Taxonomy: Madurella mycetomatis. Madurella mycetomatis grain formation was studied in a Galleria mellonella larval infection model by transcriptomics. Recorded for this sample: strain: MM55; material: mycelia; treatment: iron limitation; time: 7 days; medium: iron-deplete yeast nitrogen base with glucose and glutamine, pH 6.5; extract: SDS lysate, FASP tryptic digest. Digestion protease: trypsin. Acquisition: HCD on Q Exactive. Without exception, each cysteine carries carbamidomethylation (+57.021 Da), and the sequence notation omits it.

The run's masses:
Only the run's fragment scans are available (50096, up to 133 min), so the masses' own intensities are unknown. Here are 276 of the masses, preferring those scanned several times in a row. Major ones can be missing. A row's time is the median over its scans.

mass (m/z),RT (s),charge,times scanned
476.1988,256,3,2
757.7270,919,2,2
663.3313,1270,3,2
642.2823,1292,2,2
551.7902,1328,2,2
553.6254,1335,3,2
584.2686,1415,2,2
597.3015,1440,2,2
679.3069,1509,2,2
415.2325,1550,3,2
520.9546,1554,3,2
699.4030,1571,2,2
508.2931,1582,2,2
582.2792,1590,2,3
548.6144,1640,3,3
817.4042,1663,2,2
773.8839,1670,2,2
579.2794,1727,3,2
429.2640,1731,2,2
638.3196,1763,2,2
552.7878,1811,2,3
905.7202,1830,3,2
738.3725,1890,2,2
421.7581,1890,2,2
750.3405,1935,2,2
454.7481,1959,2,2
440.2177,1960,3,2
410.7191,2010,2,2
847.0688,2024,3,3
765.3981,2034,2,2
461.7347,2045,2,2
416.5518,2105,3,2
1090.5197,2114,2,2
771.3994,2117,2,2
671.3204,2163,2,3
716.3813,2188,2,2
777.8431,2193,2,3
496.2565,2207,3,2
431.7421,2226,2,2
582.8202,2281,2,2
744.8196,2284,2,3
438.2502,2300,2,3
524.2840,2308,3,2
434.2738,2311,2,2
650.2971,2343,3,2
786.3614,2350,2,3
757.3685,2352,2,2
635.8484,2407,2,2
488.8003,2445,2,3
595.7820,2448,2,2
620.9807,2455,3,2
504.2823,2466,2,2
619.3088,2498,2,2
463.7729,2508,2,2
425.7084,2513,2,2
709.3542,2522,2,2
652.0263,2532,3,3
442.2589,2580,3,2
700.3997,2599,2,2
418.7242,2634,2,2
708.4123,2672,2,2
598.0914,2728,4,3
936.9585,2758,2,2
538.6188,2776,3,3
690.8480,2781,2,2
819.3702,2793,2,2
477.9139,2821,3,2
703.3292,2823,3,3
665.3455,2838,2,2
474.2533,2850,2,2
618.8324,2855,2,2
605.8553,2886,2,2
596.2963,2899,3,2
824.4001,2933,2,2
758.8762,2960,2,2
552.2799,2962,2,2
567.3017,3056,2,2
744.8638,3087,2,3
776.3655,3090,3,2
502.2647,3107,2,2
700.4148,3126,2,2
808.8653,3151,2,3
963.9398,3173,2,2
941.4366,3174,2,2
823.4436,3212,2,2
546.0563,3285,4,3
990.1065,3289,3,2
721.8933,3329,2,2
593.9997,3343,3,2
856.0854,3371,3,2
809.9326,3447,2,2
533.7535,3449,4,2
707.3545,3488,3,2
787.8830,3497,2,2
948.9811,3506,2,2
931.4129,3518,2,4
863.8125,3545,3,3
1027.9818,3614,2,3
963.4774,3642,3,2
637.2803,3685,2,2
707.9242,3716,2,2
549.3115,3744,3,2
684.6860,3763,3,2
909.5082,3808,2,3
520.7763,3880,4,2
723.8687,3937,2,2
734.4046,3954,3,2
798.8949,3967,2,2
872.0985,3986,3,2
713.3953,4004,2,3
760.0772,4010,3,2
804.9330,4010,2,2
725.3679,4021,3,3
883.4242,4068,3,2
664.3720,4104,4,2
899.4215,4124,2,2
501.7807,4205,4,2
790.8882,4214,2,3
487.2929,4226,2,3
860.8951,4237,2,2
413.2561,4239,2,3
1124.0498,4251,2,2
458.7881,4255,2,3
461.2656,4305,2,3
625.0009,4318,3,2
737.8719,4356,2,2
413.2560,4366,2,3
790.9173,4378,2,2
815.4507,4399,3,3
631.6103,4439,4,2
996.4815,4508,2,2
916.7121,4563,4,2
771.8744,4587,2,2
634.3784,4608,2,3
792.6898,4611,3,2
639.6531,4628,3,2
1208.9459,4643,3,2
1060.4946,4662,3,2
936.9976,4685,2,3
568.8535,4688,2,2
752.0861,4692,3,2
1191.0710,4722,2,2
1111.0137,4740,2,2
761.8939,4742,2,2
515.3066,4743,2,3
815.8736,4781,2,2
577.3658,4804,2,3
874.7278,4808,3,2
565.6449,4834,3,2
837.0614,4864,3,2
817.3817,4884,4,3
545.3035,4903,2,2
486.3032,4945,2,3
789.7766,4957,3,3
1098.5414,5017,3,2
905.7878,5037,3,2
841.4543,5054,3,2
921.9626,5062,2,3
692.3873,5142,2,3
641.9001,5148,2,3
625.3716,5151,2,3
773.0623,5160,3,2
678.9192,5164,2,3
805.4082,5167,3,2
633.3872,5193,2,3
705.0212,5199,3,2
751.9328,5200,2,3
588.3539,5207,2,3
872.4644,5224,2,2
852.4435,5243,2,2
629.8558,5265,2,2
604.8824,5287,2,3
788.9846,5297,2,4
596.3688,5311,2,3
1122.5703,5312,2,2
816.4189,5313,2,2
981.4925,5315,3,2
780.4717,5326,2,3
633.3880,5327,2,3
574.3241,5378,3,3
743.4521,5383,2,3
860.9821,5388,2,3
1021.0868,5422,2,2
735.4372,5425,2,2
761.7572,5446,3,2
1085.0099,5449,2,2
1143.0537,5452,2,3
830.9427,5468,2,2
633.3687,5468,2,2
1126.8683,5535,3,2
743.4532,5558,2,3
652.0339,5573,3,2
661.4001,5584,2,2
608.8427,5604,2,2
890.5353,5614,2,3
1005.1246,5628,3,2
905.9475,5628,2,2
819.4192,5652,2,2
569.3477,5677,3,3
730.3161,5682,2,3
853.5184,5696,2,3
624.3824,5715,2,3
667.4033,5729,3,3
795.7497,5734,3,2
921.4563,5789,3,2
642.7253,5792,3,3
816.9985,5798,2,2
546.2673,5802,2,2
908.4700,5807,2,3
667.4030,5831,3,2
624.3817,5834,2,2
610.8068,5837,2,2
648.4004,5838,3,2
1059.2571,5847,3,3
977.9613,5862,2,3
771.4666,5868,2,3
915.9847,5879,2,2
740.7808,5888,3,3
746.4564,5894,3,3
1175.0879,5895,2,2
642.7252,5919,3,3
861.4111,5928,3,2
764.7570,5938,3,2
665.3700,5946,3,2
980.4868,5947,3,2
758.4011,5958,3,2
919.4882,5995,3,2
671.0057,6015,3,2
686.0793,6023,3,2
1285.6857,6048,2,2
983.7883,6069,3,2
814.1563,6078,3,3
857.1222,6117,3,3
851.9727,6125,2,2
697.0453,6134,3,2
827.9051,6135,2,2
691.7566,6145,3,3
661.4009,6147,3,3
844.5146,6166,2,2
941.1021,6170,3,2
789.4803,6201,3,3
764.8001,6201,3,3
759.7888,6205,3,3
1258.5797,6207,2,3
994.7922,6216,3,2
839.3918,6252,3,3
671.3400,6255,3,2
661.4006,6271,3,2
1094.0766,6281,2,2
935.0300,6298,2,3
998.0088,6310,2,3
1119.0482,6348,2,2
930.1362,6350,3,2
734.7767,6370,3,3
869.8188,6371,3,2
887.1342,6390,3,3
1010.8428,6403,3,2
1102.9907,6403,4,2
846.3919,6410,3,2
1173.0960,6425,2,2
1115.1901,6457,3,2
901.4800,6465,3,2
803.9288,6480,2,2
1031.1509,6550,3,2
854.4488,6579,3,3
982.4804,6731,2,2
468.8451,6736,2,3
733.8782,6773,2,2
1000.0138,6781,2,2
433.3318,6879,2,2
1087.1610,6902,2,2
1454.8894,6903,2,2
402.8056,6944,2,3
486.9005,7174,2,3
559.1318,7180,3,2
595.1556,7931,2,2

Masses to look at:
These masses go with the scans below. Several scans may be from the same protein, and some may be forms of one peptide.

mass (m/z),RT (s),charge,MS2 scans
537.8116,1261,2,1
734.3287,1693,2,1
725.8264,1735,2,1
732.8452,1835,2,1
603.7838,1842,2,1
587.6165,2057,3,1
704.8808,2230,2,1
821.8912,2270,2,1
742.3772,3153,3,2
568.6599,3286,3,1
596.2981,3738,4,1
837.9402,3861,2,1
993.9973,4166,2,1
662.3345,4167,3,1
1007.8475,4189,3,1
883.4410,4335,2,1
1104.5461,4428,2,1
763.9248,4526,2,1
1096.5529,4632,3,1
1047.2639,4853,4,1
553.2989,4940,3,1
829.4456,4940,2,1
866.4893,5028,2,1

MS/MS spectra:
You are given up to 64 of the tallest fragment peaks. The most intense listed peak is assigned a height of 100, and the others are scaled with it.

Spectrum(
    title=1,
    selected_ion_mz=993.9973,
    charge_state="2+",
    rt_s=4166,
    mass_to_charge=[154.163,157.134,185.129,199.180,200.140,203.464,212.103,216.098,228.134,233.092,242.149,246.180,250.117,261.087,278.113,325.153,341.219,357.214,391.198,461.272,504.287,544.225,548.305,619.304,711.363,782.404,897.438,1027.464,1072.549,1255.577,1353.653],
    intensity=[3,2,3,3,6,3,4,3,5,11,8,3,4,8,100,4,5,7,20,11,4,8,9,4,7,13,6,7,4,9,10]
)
Assignments: y(2)+ +VK = 246.180, y(4)+ +SQ = 461.272, y(5)+ +S = 548.305, y(6)+ +Y = 711.363, y(7)+ +A = 782.404, y(8)+ +D = 897.438, y(12)+ = 1353.653, b(2)+ +YN = 278.113, b(3)+ +I = 391.198, b(4)+ +I = 504.287, y(3)-NH3+ = 357.214, b(2)-NH3+ = 261.087, a(2)+ = 250.117, int(NI-CO) = 200.140, int(SQ) = 216.098, int(NI) = 228.134, int(IQ) = 242.149, int(NII) = 341.219
Top hit: YNIIQVDLEDAYSSQVK isolated at M+2
Estimated confidence: confident, 99%
Alternative assignments: none found
Source protein: 26S proteasome regulatory subunit 6B homolog (MMYC01_205740, A0A175W1H7)

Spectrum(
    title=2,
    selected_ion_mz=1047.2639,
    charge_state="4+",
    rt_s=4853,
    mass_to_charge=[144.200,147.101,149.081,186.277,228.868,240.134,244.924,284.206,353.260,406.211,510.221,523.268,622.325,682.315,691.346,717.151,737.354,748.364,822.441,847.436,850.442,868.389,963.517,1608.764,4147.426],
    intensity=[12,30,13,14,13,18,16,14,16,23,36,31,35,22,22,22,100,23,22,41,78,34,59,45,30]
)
Assignments: y(3)+ +MQK = 406.211, y(6)+ +GLD = 691.346, y(7)+ +G = 748.364, y(8)+ +V = 847.436, y(15)+ = 1608.764, b(5)+ = 523.268, b(6)+ +V = 622.325, b(7)+ +D = 737.354, b(8)+ +I = 850.442, b(9)+ +L = 963.517, a(8)+ = 822.441, int(PPEAD) = 510.221
Top hit: HSNALVDILPPEADSSIAMLGADEKPDVTYADVGGLDMQK isolated at M+3
Estimated confidence: fairly confident, 90%
Alternative assignments: none found
Source protein: 26S proteasome regulatory subunit 6B homolog (MMYC01_205740, A0A175W1H7)

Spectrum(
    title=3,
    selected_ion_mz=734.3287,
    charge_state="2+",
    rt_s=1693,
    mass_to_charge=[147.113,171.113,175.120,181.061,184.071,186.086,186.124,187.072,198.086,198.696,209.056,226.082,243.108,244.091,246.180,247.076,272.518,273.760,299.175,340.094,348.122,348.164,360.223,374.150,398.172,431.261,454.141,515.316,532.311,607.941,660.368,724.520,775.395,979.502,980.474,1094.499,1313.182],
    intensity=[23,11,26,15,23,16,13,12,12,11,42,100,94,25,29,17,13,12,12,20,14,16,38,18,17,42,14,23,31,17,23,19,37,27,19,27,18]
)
Assignments: y(1)+ +K = 147.113, y(2)+ +V = 246.180, y(3)+ +N = 360.223, y(4)+ +A = 431.261, y(5)+ +T = 532.311, y(6)+ +Q = 660.368, y(7)+ +D = 775.395, b(2)+ +NQ = 243.108, b(3)+ +M = 374.150, b(2)-NH3+ = 226.082, int(AN) = 186.086, int(DQ) = 244.091, int(MD) = 247.076
Top hit: NQMDGFDQTANVK
Estimated confidence: confident, 99%
Alternative assignments: none found
Source protein: 26S proteasome regulatory subunit 6B homolog (MMYC01_205740, A0A175W1H7)

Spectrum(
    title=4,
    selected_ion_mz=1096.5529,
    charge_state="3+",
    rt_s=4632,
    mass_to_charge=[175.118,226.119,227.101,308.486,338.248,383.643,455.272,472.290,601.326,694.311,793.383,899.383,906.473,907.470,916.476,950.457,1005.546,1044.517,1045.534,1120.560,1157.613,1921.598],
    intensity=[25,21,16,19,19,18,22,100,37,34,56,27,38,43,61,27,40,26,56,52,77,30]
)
Assignments: y(1)+ +R = 175.118, y(4)+ +PSL = 472.290, y(5)+ +E = 601.326, y(8)+ +SEV = 916.476, y(9)+ +Q = 1044.517, y(10)+ +L = 1157.613, b(6)+ = 694.311, b(7)+ +V = 793.383, b(8)+ +L = 906.473, b(9)+ +V = 1005.546, b(10)+ +D = 1120.560, int(PE) = 227.101, b(8)+ isotope = 907.470
Top hit: VEAEQHVLVDPEDEGIQQILQSEVEPSLR isolated at M+1
Estimated confidence: fairly confident, 90%
Alternative assignments: none found
Source protein: Nucleoporin Nup159/Nup146 N-terminal domain-containing protein (MMYC01_205794, A0A175VZF7)

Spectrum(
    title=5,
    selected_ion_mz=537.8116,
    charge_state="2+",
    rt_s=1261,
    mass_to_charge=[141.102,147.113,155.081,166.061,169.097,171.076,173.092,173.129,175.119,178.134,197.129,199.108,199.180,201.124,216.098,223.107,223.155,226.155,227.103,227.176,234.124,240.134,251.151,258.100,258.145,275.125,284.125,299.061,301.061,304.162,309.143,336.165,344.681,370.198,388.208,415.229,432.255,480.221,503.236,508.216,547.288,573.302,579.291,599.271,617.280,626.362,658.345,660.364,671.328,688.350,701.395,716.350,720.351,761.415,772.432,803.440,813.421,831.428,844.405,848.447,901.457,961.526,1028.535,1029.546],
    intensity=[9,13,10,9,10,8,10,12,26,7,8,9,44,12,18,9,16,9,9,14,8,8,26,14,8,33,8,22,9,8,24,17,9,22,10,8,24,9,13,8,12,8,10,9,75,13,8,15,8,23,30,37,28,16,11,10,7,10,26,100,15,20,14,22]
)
Assignments: y(1)+ +K = 147.113, y(3)+ +RE = 432.255, y(4)+ +D = 547.288, y(5)+ +L = 660.364, y(6)+ +T = 761.415, y(7)+ +S = 848.447, y(8)+ +L = 961.526, b(2)+ +IL = 227.176, y(2)-H2O+ = 258.145, y(3)-NH3+ = 415.229, y(7)-NH3+ = 831.428, a(2)+ = 199.180
Top hit: ILSTLDREK
Estimated confidence: confident, 99%
Alternative assignments: none found
Source protein: 26S proteasome regulatory subunit 6B homolog (MMYC01_205740, A0A175W1H7)

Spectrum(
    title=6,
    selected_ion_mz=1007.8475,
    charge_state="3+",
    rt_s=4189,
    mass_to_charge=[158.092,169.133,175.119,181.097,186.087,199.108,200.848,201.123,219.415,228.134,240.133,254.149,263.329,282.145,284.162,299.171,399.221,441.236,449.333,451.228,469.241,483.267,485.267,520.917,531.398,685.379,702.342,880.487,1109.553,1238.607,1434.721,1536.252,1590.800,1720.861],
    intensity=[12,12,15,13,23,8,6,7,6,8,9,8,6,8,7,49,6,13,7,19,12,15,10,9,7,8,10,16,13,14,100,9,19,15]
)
Assignments: y(1)+ +R = 175.119, y(7)+ = 880.487, y(10)+ +GGD = 1109.553, y(11)+ +E = 1238.607, y(13)+ +PV = 1434.721, y(15)+ +GV = 1590.800, b(2)+ +NA = 186.087, b(3)+ +L = 299.171, b(3)-NH3+ = 282.145, b(5)-H2O+ = 469.241, a(2)+ = 158.092, int(PT-H2O) = 181.097, int(PT) = 199.108, int(LS) = 201.123, int(GVP) = 254.149, int(STIP) = 399.221, int(PTIE) = 441.236, int(PTIENF) = 702.342
Top hit: NALSTIPTIENFEGVPVEGGDEYATLKR isolated at M+1
Estimated confidence: fairly confident, 90%
Alternative assignments: none found
Source protein: 26S proteasome regulatory subunit 6B homolog (MMYC01_205740, A0A175W1H7)

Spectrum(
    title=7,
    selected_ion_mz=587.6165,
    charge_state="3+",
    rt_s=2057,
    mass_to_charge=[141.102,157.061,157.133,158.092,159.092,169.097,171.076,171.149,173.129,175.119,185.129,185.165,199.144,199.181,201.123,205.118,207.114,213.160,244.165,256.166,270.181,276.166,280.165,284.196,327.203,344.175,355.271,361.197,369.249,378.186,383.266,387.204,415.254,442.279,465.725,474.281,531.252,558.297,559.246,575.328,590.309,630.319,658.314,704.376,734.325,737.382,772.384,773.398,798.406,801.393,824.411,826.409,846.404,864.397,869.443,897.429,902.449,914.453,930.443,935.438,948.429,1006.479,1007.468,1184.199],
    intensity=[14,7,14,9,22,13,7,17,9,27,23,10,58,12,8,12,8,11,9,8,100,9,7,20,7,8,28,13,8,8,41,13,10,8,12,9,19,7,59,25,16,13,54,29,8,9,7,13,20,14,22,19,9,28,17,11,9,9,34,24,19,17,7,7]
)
Assignments: y(1)+ +R = 175.119, y(2)+ +W = 361.197, y(3)+ +L = 474.281, y(4)+ +T = 575.328, y(5)+ +E = 704.376, y(6)+ +C = 864.397, y(7)+ +A = 935.438, y(8)+ +A = 1006.479, b(5)+ = 559.246, b(6)+ +V = 658.314, b(7)++ +P = 378.186, b(8)+ +A = 826.409, y(1)-NH3+ = 158.092, y(2)-NH3+ = 344.175, y(4)-NH3+ = 558.297, a(5)+ = 531.252, a(6)+ = 630.319, a(8)+ = 798.406, Imm-W = 159.092
Top hit: SGREEVPAACETLWR
Estimated confidence: confident, 99%
Alternative assignments: none found
Source protein: Nucleoporin Nup159/Nup146 N-terminal domain-containing protein (MMYC01_205794, A0A175VZF7)

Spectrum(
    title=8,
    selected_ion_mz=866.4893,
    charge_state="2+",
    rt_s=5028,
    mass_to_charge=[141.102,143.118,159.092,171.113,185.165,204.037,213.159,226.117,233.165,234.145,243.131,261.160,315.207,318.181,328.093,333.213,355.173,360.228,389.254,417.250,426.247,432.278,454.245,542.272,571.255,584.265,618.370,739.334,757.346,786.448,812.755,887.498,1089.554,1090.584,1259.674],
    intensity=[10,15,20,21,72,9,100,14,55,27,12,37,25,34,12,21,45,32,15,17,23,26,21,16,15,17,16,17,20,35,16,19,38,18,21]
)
Assignments: y(2)+ +SK = 234.145, y(3)+ +V = 333.213, y(4)+ +V = 432.278, y(7)+ +PAW = 786.448, y(8)+ +T = 887.498, y(10)+ +SD = 1089.554, y(12)+ +GI = 1259.674, b(2)+ +VL = 213.159, b(3)+ +F = 360.228, y(3)-H2O+ = 315.207, a(2)+ = 185.165, int(LG-CO) = 143.118, int(LG) = 171.113, int(LF-CO) = 233.165, int(LF) = 261.160, int(FLG) = 318.181, int(PAWV) = 454.245, Imm-W = 159.092
Top hit: VLFLGISDTPAWVVSK
Estimated confidence: confident, 99%
Alternative assignments: none found
Source protein: Norsolorinic acid reductase A (MMYC01_207223, A0A175VYC0)

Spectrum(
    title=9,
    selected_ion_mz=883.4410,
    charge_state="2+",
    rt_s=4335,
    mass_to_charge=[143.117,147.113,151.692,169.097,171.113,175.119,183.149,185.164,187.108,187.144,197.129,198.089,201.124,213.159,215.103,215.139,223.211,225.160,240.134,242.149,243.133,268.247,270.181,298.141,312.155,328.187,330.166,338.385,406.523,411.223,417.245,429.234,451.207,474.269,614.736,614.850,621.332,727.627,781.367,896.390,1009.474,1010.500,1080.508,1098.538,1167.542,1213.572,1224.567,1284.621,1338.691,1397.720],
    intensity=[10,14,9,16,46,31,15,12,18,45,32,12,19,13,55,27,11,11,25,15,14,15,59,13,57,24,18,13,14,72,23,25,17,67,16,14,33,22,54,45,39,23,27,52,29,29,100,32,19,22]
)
Assignments: y(1)+ +K = 147.113, y(5)+ = 417.245, y(6)+ +G = 474.269, y(7)+ +F = 621.332, y(8)+ +C = 781.367, y(9)+ +D = 896.390, y(10)+ +L = 1009.474, y(11)+ +A = 1080.508, y(12)+ +S = 1167.542, y(13)+ +G = 1224.567, b(2)+ +VD = 215.103, b(3)+ +L = 328.187, b(4)+ +T = 429.234, b(4)-H2O+ = 411.223, a(2)+ = 187.108, int(IG-CO) = 143.117, int(IG) = 171.113, int(LT-CO) = 187.144, int(LT-H2O) = 197.129, int(LT) = 215.139, int(DLT-H2O) = 312.155, int(DLT) = 330.166
Top hit: VDLTIGSALDCFGGGGVK
Estimated confidence: confident, 99%
Alternative assignments: none found
Source protein: 1-(5-phosphoribosyl)-5-[(5-phosphoribosylamino)methylideneamino] imidazole-4-carboxamide isomerase (MMYC01_208042, A0A175VVQ9)

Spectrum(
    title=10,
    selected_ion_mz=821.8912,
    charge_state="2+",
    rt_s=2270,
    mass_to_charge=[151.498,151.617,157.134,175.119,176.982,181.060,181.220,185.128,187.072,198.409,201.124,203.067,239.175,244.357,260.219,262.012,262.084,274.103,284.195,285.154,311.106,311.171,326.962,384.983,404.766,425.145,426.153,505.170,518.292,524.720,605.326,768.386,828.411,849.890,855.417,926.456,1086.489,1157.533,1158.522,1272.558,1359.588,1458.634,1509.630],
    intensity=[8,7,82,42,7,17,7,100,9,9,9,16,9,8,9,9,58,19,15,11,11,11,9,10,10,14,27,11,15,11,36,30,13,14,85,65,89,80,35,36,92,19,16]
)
Assignments: y(1)+ +R = 175.119, y(4)+ +TLE = 518.292, y(5)+ +S = 605.326, y(6)+ +Y = 768.386, y(7)+ +S = 855.417, y(8)+ +A = 926.456, y(9)+ +C = 1086.489, y(10)+ +A = 1157.533, y(11)+ +D = 1272.558, y(12)+ +S = 1359.588, y(13)+ +V = 1458.634, b(2)+ +AI = 185.128, b(3)+ +V = 284.195, a(2)+ = 157.134, int(DA) = 187.072, int(SD) = 203.067, int(SDA) = 274.103
Top hit: AIVSDACASYSTLER
Estimated confidence: confident, 99%
Alternative assignments: none found
Source protein: Endoplasmic reticulum oxidoreductin-1 (MMYC01_204139, A0A175W8P8)

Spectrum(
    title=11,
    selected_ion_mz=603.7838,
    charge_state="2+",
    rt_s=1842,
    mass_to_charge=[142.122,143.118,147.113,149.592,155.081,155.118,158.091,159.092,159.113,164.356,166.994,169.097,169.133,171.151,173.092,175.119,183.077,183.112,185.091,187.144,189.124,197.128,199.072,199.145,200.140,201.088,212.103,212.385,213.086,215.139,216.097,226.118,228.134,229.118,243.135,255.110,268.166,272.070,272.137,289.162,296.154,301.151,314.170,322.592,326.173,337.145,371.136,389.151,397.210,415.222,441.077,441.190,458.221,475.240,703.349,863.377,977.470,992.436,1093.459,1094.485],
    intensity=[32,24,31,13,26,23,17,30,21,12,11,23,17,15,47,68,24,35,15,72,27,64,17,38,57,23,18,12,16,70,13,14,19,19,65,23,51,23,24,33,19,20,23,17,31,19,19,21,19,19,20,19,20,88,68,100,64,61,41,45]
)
Assignments: y(1)+ +R = 175.119, y(2)+ +N = 289.162, y(3)+ +W = 475.240, y(5)+ +VE = 703.349, y(6)+ +C = 863.377, y(7)+ +E = 992.436, y(8)+ +T = 1093.459, b(2)+ +LT = 215.139, y(1)-NH3+ = 158.091, y(2)-NH3+ = 272.137, y(3)-NH3+ = 458.221, b(2)-H2O+ = 197.128, b(3)-H2O+ = 326.173, a(2)+ = 187.144, int(VE) = 229.118, int(ECV-H2O) = 371.136, int(ECV) = 389.151, Imm-W = 159.092
Top hit: LTECVEWNR
Estimated confidence: confident, 99%
Alternative assignments: none found
Source protein: 1-(5-phosphoribosyl)-5-[(5-phosphoribosylamino)methylideneamino] imidazole-4-carboxamide isomerase (MMYC01_208042, A0A175VVQ9)

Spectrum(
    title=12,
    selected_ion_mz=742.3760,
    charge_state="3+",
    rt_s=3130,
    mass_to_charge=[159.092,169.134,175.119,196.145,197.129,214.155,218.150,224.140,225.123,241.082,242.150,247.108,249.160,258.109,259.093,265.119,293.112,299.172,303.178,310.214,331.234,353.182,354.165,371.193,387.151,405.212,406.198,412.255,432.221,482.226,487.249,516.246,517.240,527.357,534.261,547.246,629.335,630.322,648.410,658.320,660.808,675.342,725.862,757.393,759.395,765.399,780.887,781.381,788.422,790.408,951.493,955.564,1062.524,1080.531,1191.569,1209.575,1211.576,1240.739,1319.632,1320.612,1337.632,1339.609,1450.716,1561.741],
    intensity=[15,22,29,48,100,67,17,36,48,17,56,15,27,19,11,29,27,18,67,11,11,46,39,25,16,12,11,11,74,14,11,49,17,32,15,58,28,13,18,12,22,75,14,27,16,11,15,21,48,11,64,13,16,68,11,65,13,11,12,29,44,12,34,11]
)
Assignments: y(1)+ +R = 175.119, y(2)+ +Q = 303.178, y(3)+ +E = 432.221, y(4)+ +D = 547.246, y(5)+ +K = 675.342, y(6)+ +I = 788.422, y(7)+ +Y = 951.493, y(8)+ +E = 1080.531, y(9)+ +E = 1209.575, y(10)+ +Q = 1337.632, y(11)+ +L = 1450.716, y(11)++ = 725.862, b(2)+ +QL = 242.150, b(3)+ +E = 371.193, b(4)+ +Y = 534.261, y(4)-H2O++ = 265.119, y(5)-NH3+ = 658.320, y(8)-H2O+ = 1062.524, y(9)-H2O+ = 1191.569, y(10)-H2O+ = 1319.632, y(10)-NH3+ = 1320.612, y(10)-NH3++ = 660.808, y(12)-NH3+ = 1561.741, y(12)-H2O++ = 780.887, y(12)-NH3++ = 781.381, b(2)-H2O+ = 224.140, b(2)-NH3+ = 225.123, b(3)-H2O+ = 353.182, b(3)-NH3+ = 354.165, b(4)-H2O+ = 516.246, b(5)-H2O+ = 629.335, b(6)-H2O+ = 757.393, a(2)+ = 214.155, int(EE-H2O) = 241.082, int(QE) = 258.109, int(EE) = 259.093, int(EY) = 293.112, int(QEE) = 387.151, int(YIQ) = 405.212, int(LEY) = 406.198
Top hit: QLEYIQLQEEYIKDEQR
Estimated confidence: confident, 99%
Alternative assignments: none found
Source protein: 26S proteasome regulatory subunit 6B homolog (MMYC01_205740, A0A175W1H7)

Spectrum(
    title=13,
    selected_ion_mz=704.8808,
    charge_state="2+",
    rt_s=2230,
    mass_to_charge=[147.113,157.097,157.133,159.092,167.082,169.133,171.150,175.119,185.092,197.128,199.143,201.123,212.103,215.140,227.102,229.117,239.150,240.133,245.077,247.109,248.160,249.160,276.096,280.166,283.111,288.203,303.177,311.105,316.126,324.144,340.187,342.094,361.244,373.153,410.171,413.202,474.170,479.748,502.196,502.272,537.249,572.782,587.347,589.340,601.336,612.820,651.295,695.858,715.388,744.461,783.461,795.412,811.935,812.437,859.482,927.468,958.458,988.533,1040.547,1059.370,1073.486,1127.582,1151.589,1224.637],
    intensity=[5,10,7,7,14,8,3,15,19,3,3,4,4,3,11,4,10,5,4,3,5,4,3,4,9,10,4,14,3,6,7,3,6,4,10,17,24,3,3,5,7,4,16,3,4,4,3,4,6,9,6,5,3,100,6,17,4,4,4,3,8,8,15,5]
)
Assignments: y(1)+ +R = 175.119, y(2)+ +Q = 303.177, y(4)+ +QA = 502.272, y(5)+ +V = 601.336, y(6)+ +N = 715.388, y(7)+ +P = 812.437, y(8)+ +D = 927.468, y(9)+ +I = 1040.547, y(10)+ +S = 1127.582, y(11)+ +P = 1224.637, y(11)++ = 612.820, y(7)-NH3+ = 795.412, a(2)+ = 157.133, int(PSID) = 413.202
Top hit: ALPSIDPNVQAQR
Estimated confidence: confident, 99%
Alternative assignments: none found
Source protein: Nucleoporin Nup159/Nup146 N-terminal domain-containing protein (MMYC01_205794, A0A175VZF7)

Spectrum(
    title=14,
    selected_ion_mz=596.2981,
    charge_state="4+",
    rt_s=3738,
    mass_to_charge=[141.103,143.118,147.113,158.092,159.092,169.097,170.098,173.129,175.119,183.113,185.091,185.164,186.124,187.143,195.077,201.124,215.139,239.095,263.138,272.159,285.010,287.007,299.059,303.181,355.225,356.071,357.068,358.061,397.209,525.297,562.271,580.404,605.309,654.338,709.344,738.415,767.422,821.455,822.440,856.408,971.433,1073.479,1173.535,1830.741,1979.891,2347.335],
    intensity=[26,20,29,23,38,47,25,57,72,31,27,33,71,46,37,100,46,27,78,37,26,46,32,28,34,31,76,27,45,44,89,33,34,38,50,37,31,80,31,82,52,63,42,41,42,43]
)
Assignments: y(1)+ +R = 175.119, y(4)+ +SHY = 562.271, y(5)+ +F = 709.344, y(6)+ +F = 856.408, y(7)+ +D = 971.433, y(9)+ +TT = 1173.535, b(7)+ = 738.415, y(1)-NH3+ = 158.092, a(2)+ = 186.124, int(PALD) = 397.209
Top hit: NVKPALDELTQTTDFFSHYR
Estimated confidence: fairly confident, 90%
Alternative assignments: none found
Source protein: Endoplasmic reticulum oxidoreductin-1 (MMYC01_204139, A0A175W8P8)

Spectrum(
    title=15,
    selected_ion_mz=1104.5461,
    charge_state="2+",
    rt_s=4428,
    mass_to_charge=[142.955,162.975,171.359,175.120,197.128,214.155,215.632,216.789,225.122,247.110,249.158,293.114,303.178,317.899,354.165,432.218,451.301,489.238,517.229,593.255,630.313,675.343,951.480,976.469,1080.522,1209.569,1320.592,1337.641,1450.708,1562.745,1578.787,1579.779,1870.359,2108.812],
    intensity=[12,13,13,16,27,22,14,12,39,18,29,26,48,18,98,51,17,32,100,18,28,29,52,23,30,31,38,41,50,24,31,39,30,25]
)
Against scan 12, this peptide measures about 17.03 Da lighter. Shared peaks include that scan's y(2)+, y(3)+, y(5)+, y(7)+, y(8)+, y(9)+, y(10)+ and y(11)+. Shifted by that mass: scan 12's b(2)+ to 225.122, b(3)+ to 354.165, b(4)+ to 517.229.
Assignments: y(1)+ +R = 175.120, y(2)+ +Q = 303.178, y(3)+ +E = 432.218, y(5)+ +KD = 675.343, y(7)+ +YI = 951.480, y(8)+ +E = 1080.522, y(9)+ +E = 1209.569, y(10)+ +Q = 1337.641, y(11)+ +L = 1450.708, y(12)+ +Q = 1578.787, b(2)+ +[-17.0265]-QL = 225.122, b(3)+ +E = 354.165, b(4)+ +Y = 517.229, b(5)+ +I = 630.313, y(10)-NH3+ = 1320.592, a(2)+ = 197.128, int(EY) = 293.114, y(12)+ isotope = 1579.779
Top hit: [-17.0265]-QLEYIQLQEEYIKDEQR
Estimated confidence: confident, 99%
Alternative assignments: none found
Source protein: 26S proteasome regulatory subunit 6B homolog (MMYC01_205740, A0A175W1H7)

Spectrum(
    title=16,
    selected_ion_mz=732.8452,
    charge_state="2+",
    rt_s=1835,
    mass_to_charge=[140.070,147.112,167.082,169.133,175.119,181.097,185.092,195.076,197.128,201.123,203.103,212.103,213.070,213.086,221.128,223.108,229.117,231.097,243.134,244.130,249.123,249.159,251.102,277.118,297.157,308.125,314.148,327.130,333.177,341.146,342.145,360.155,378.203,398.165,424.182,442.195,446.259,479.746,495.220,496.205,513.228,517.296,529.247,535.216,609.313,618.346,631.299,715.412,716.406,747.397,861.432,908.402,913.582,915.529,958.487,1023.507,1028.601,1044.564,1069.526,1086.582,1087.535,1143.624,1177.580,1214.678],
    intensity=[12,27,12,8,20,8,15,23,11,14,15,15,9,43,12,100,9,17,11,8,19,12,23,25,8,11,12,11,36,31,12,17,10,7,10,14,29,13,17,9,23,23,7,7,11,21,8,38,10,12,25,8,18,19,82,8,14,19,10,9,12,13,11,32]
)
Assignments: y(1)+ +K = 147.112, y(3)+ +GE = 333.177, y(4)+ +I = 446.259, y(5)+ +A = 517.296, y(6)+ +T = 618.346, y(7)+ +E = 747.397, y(8)+ +N = 861.432, y(9)+ +P = 958.487, y(9)++ = 479.746, y(10)+ +E = 1087.535, b(2)+ +ET = 231.097, y(10)-H2O+ = 1069.526, b(2)-H2O+ = 213.086, b(3)-H2O+ = 360.155, a(2)+ = 203.103, int(EPN) = 341.146, int(PNET) = 442.195, int(PNETA) = 513.228
Top hit: ETFEPNETAIGEK
Estimated confidence: confident, 99%
Alternative assignments: none found
Source protein: UBX domain-containing protein 10 (MMYC01_206393, A0A175W0Q4)

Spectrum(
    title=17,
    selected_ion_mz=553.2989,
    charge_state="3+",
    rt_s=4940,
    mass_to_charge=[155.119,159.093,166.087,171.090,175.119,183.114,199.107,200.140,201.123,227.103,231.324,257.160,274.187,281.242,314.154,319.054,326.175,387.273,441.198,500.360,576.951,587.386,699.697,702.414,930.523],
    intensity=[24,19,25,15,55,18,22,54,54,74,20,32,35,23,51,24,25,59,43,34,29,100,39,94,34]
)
Assignments: y(1)+ +R = 175.119, y(2)+ +V = 274.187, y(3)+ +I = 387.273, y(4)+ +L = 500.360, y(5)+ +S = 587.386, y(6)+ +D = 702.414, y(8)+ +DL = 930.523, y(2)-NH3+ = 257.160, b(3)-H2O+ = 314.154, int(SL-H2O) = 183.114, int(PE-CO) = 199.107, int(SL) = 201.123, int(PE) = 227.103, int(PEVD) = 441.198
Top hit: MSLAPEVDLDSLIVR
Estimated confidence: confident, 99%
Alternative assignments: none found
Source protein: 26S proteasome regulatory subunit 6B homolog (MMYC01_205740, A0A175W1H7)

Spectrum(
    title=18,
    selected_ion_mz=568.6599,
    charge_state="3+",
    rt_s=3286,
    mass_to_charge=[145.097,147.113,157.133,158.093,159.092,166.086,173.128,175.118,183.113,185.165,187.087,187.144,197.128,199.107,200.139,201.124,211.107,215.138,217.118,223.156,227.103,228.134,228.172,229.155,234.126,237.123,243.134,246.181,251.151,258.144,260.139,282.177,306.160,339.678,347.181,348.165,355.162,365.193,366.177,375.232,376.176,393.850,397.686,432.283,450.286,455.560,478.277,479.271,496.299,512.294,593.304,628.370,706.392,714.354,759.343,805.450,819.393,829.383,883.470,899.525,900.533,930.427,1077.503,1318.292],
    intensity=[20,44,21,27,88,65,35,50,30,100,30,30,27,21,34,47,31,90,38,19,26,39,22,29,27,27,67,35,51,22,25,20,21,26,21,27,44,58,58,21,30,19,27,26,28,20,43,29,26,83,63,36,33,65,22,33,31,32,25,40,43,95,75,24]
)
Assignments: y(1)+ +K = 147.113, y(2)+ +V = 246.181, y(3)++ +V = 173.128, y(4)+ +S = 432.283, y(8)+ = 899.525, b(7)+ = 805.450, y(2)-H2O+ = 228.172, y(2)-NH3+ = 229.155, a(2)+ = 185.165, y(8)+ isotope = 900.533
Top hit: VINLHIDPEQISVVK
Estimated confidence: leaning, 65%
Alternative assignments: none found
Source protein: Nucleoporin Nup159/Nup146 N-terminal domain-containing protein (MMYC01_205794, A0A175VZF7), if the peptide is right
Likely co-fragmented peptide: LEVTWFTDSDHSIR/3 at m/z 569.28, with y(1)+ = 175.118, b(2)+ = 243.134, y(3)+ = 375.232, y(4)+ = 512.294, y(6)+ = 714.354, y(7)+ = 829.383, y(8)+ = 930.427, y(9)+ = 1077.503

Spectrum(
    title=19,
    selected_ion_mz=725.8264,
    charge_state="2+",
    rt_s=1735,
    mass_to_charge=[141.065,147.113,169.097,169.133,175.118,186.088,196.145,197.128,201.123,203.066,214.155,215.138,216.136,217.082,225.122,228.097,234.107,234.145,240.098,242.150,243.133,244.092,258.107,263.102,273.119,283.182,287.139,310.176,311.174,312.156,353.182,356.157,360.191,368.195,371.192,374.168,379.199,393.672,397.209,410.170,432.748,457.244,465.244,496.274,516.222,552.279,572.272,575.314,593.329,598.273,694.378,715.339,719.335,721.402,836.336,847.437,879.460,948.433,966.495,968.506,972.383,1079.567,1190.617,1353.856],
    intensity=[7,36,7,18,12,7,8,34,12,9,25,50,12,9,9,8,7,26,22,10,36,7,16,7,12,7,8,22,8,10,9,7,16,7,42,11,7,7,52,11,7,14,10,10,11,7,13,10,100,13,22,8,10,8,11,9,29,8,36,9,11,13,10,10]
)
Assignments: y(1)+ +K = 147.113, y(2)+ +Y = 310.176, y(3)+ +F = 457.244, y(4)+ +D = 572.272, y(5)+ +F = 719.335, y(6)+ +K = 847.437, b(2)-H2O+ = 141.065, b(3)-H2O+ = 228.097
Top hit: GTSDENKFDFYK
Estimated confidence: fairly confident, 90%
Alternative assignments: none found
Source protein: 26S proteasome regulatory subunit 6B homolog (MMYC01_205740, A0A175W1H7)

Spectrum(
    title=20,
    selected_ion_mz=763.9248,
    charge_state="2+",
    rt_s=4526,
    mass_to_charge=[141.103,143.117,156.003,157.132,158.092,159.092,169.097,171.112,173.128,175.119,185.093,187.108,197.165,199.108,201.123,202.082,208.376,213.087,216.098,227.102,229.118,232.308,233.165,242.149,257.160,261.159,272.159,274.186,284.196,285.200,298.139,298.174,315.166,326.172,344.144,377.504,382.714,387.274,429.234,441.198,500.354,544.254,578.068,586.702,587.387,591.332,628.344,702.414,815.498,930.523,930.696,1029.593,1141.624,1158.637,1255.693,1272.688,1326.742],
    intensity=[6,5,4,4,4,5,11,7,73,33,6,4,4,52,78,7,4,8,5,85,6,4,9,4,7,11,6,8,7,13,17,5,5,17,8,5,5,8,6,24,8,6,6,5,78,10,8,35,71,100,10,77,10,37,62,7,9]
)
Against scan 17, this peptide measures about 131.04 Da lighter. The peaks in common include scan 17's y(1)+, y(2)+, y(3)+, y(4)+, y(5)+, y(6)+ and y(8)+.
Assignments: y(1)+ +R = 175.119, y(2)+ +V = 274.186, y(3)+ +I = 387.274, y(4)+ +L = 500.354, y(5)+ +S = 587.387, y(6)+ +D = 702.414, y(7)+ +L = 815.498, y(8)+ +D = 930.523, y(9)+ +V = 1029.593, y(10)+ +E = 1158.637, y(11)+ +P = 1255.693, y(11)++ = 628.344, b(2)+ +SL = 201.123, b(3)+ +A = 272.159, y(1)-NH3+ = 158.092, y(2)-NH3+ = 257.160, a(2)+ = 173.128, int(AP-CO) = 141.103, int(AP) = 169.097, int(PE-CO) = 199.108, int(PE) = 227.102, int(EV) = 229.118, int(APE) = 298.139, int(PEV) = 326.172, int(EVD) = 344.144, int(LDSL) = 429.234, int(PEVD) = 441.198
Top hit: SLAPEVDLDSLIVR
Estimated confidence: confident, 99%
Alternative assignments: none found
Source protein: 26S proteasome regulatory subunit 6B homolog (MMYC01_205740, A0A175W1H7)

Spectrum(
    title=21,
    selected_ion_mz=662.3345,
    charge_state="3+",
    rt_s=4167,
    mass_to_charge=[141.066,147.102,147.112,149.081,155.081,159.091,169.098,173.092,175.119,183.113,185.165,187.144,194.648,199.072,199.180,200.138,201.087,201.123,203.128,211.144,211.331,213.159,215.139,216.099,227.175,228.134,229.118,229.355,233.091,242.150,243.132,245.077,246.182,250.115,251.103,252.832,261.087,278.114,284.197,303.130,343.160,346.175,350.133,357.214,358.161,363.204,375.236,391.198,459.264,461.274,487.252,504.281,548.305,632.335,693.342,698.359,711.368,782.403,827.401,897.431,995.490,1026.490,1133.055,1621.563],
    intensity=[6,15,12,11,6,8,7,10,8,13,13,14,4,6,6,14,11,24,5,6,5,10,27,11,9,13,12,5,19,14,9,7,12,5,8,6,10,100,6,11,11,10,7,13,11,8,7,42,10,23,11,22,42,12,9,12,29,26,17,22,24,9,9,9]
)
Assignments: y(1)+ +K = 147.112, y(2)+ +V = 246.182, y(4)+ +SQ = 461.274, y(5)+ +S = 548.305, y(6)+ +Y = 711.368, y(7)+ +A = 782.403, y(8)+ +D = 897.431, b(2)+ +YN = 278.114, b(3)+ +I = 391.198, b(4)+ +I = 504.281, b(5)+ +Q = 632.335, y(3)-NH3+ = 357.214, b(2)-NH3+ = 261.087, b(4)-NH3+ = 487.252, a(2)+ = 250.115, a(3)+ = 363.204, int(II-CO) = 199.180, int(NI-CO) = 200.138, int(DL-CO) = 201.123, int(LE-CO) = 215.139, int(SQ) = 216.099, int(II) = 227.175, int(NI) = 228.134, int(DL) = 229.118, int(YS-H2O) = 233.091, int(IQ) = 242.150, int(LE) = 243.132, int(ED) = 245.077, int(YS) = 251.103, int(SSQ) = 303.130, int(QVD) = 343.160, int(DAY) = 350.133, int(DLE) = 358.161
Top hit: YNIIQVDLEDAYSSQVK
Estimated confidence: confident, 99%
Alternative assignments: none found
Source protein: 26S proteasome regulatory subunit 6B homolog (MMYC01_205740, A0A175W1H7)

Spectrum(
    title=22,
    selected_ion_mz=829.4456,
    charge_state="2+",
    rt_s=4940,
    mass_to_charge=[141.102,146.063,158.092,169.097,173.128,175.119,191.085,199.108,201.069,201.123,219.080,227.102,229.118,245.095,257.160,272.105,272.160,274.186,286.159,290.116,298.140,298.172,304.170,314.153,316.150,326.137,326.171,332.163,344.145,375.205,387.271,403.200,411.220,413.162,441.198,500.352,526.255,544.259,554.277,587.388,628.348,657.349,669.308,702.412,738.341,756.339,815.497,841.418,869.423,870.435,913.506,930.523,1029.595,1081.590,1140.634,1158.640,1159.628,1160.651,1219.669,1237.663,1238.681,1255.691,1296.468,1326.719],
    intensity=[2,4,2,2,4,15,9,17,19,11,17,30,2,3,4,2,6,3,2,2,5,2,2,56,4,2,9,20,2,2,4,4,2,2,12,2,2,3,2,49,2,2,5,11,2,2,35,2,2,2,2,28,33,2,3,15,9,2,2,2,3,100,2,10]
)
Same neutral mass as scan 17, at another charge and at about the same time. Recurring here: scan 17's y(1)+, y(2)+, y(3)+, y(4)+, y(5)+, y(6)+ and y(8)+.
Assignments: y(1)+ +R = 175.119, y(2)+ +V = 274.186, y(3)+ +I = 387.271, y(4)+ +L = 500.352, y(5)+ +S = 587.388, y(6)+ +D = 702.412, y(7)+ +L = 815.497, y(8)+ +D = 930.523, y(9)+ +V = 1029.595, y(10)+ +E = 1158.640, y(11)+ +P = 1255.691, y(11)++ = 628.348, y(12)+ +A = 1326.719, b(2)+ +MS = 219.080, b(3)+ +L = 332.163, b(4)+ +A = 403.200, y(1)-NH3+ = 158.092, y(2)-NH3+ = 257.160, y(8)-NH3+ = 913.506, y(10)-H2O+ = 1140.634, y(11)-H2O+ = 1237.663, b(2)-H2O+ = 201.069, b(3)-H2O+ = 314.153, a(2)+ = 191.085, a(3)+ = 304.170, a(4)+ = 375.205, int(AP-CO) = 141.102, int(AP) = 169.097, int(SL-CO) = 173.128, int(PE-CO) = 199.108, int(SL) = 201.123, int(PE) = 227.102, int(EV) = 229.118, int(SLA) = 272.160, int(APE) = 298.140, int(LDS) = 316.150, int(PEV) = 326.171, int(EVD) = 344.145, int(LAPE) = 411.220, int(PEVD) = 441.198, int(PEVDL) = 554.277, int(PEVDLD) = 669.308
Top hit: MSLAPEVDLDSLIVR
Estimated confidence: confident, 99%
Alternative assignments: none found
Source protein: 26S proteasome regulatory subunit 6B homolog (MMYC01_205740, A0A175W1H7)

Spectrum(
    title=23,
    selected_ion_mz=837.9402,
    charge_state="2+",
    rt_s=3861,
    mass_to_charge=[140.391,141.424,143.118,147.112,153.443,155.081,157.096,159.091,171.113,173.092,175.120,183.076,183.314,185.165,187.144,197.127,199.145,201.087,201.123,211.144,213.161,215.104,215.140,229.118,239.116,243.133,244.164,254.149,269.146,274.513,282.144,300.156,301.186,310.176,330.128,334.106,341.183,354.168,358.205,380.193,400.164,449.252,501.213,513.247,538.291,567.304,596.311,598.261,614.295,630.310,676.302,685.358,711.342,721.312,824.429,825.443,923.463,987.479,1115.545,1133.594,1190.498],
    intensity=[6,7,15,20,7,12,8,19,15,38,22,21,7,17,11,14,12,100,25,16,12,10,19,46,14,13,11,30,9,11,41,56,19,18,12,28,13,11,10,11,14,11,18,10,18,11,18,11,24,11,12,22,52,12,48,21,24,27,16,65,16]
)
Assignments: y(1)+ +K = 147.112, y(2)+ +Y = 310.176, y(4)+ +DL = 538.291, y(5)+ +F = 685.358, y(7)+ +TH = 923.463, y(9)+ +PL = 1133.594, y(9)++ = 567.304, b(2)+ +EA = 201.087, b(3)+ +V = 300.156, b(2)-H2O+ = 183.076, b(3)-H2O+ = 282.144, a(2)+ = 173.092, int(HFD) = 400.164, int(PLTH) = 449.252, int(THFD) = 501.213, int(HFDL) = 513.247, int(PLTHFD) = 711.342
Top hit: EAVELPLTHFDLYK
Estimated confidence: confident, 99%
Alternative assignments: none found
Source protein: 26S proteasome regulatory subunit 6B homolog (MMYC01_205740, A0A175W1H7)

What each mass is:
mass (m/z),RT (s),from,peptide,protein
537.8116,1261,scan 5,ILSTLDREK,26S proteasome regulatory subunit 6B homolog (A0A175W1H7)
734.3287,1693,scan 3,NQMDGFDQTANVK,26S proteasome regulatory subunit 6B homolog (A0A175W1H7)
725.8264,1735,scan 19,GTSDENKFDFYK,26S proteasome regulatory subunit 6B homolog (A0A175W1H7)
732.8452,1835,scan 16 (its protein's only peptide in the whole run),ETFEPNETAIGEK,UBX domain-containing protein 10 (A0A175W0Q4) (rests on one peptide)
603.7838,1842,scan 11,LTECVEWNR,1-(5-phosphoribosyl)-5-[(5-phosphoribosylamino)methylideneamino] imidazole-4-carboxamide isomerase (A0A175VVQ9)
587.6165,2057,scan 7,SGREEVPAACETLWR,Nucleoporin Nup159/Nup146 N-terminal domain-containing protein (A0A175VZF7)
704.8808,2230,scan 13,ALPSIDPNVQAQR,Nucleoporin Nup159/Nup146 N-terminal domain-containing protein (A0A175VZF7)
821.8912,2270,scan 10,AIVSDACASYSTLER,Endoplasmic reticulum oxidoreductin-1 (A0A175W8P8)
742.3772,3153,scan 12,QLEYIQLQEEYIKDEQR,26S proteasome regulatory subunit 6B homolog (A0A175W1H7)
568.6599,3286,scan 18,VINLHIDPEQISVVK (uncertain),"Nucleoporin Nup159/Nup146 N-terminal domain-containing protein (A0A175VZF7), if the peptide is right"
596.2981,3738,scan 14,NVKPALDELTQTTDFFSHYR,Endoplasmic reticulum oxidoreductin-1 (A0A175W8P8)
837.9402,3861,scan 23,EAVELPLTHFDLYK,26S proteasome regulatory subunit 6B homolog (A0A175W1H7)
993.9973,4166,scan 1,YNIIQVDLEDAYSSQVK isolated at M+2,26S proteasome regulatory subunit 6B homolog (A0A175W1H7)
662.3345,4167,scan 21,YNIIQVDLEDAYSSQVK,26S proteasome regulatory subunit 6B homolog (A0A175W1H7)
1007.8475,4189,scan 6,NALSTIPTIENFEGVPVEGGDEYATLKR isolated at M+1,26S proteasome regulatory subunit 6B homolog (A0A175W1H7)
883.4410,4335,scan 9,VDLTIGSALDCFGGGGVK,1-(5-phosphoribosyl)-5-[(5-phosphoribosylamino)methylideneamino] imidazole-4-carboxamide isomerase (A0A175VVQ9)
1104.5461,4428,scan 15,[-17.0265]-QLEYIQLQEEYIKDEQR,26S proteasome regulatory subunit 6B homolog (A0A175W1H7)
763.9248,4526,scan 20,SLAPEVDLDSLIVR,26S proteasome regulatory subunit 6B homolog (A0A175W1H7)
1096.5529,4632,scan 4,VEAEQHVLVDPEDEGIQQILQSEVEPSLR isolated at M+1,Nucleoporin Nup159/Nup146 N-terminal domain-containing protein (A0A175VZF7)
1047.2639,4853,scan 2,HSNALVDILPPEADSSIAMLGADEKPDVTYADVGGLDMQK isolated at M+3,26S proteasome regulatory subunit 6B homolog (A0A175W1H7)
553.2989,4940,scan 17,MSLAPEVDLDSLIVR,26S proteasome regulatory subunit 6B homolog (A0A175W1H7)
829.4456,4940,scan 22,MSLAPEVDLDSLIVR,26S proteasome regulatory subunit 6B homolog (A0A175W1H7)
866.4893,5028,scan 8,VLFLGISDTPAWVVSK,Norsolorinic acid reductase A (A0A175VYC0)

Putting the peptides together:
- Scans 1, 2, 3, 5, 6, 12, 15, 17, 19, 20, 21, 22 and 23: 10 peptides of 26S proteasome regulatory subunit 6B homolog (MMYC01_205740, A0A175W1H7). These scans cover residues 19-46, 50-66, 115-123, 135-174, 179-192, 294-306, 353-367 and 393-421 of its 421 residues.
- Scans 4, 7 and 13: 3 peptides of Nucleoporin Nup159/Nup146 N-terminal domain-containing protein (MMYC01_205794, A0A175VZF7). These scans cover residues 1072-1084, 1090-1118 and 1135-1149 of its 1469 residues. Scan 18 may belong here too.
- Scans 9 and 11: 2 peptides of 1-(5-phosphoribosyl)-5-[(5-phosphoribosylamino)methylideneamino] imidazole-4-carboxamide isomerase (MMYC01_208042, A0A175VVQ9). These scans cover residues 232-258 of its 261 residues.
- Scans 10 and 14: 2 peptides of Endoplasmic reticulum oxidoreductin-1 (MMYC01_204139, A0A175W8P8). These scans cover residues 79-93 and 97-116 of its 649 residues.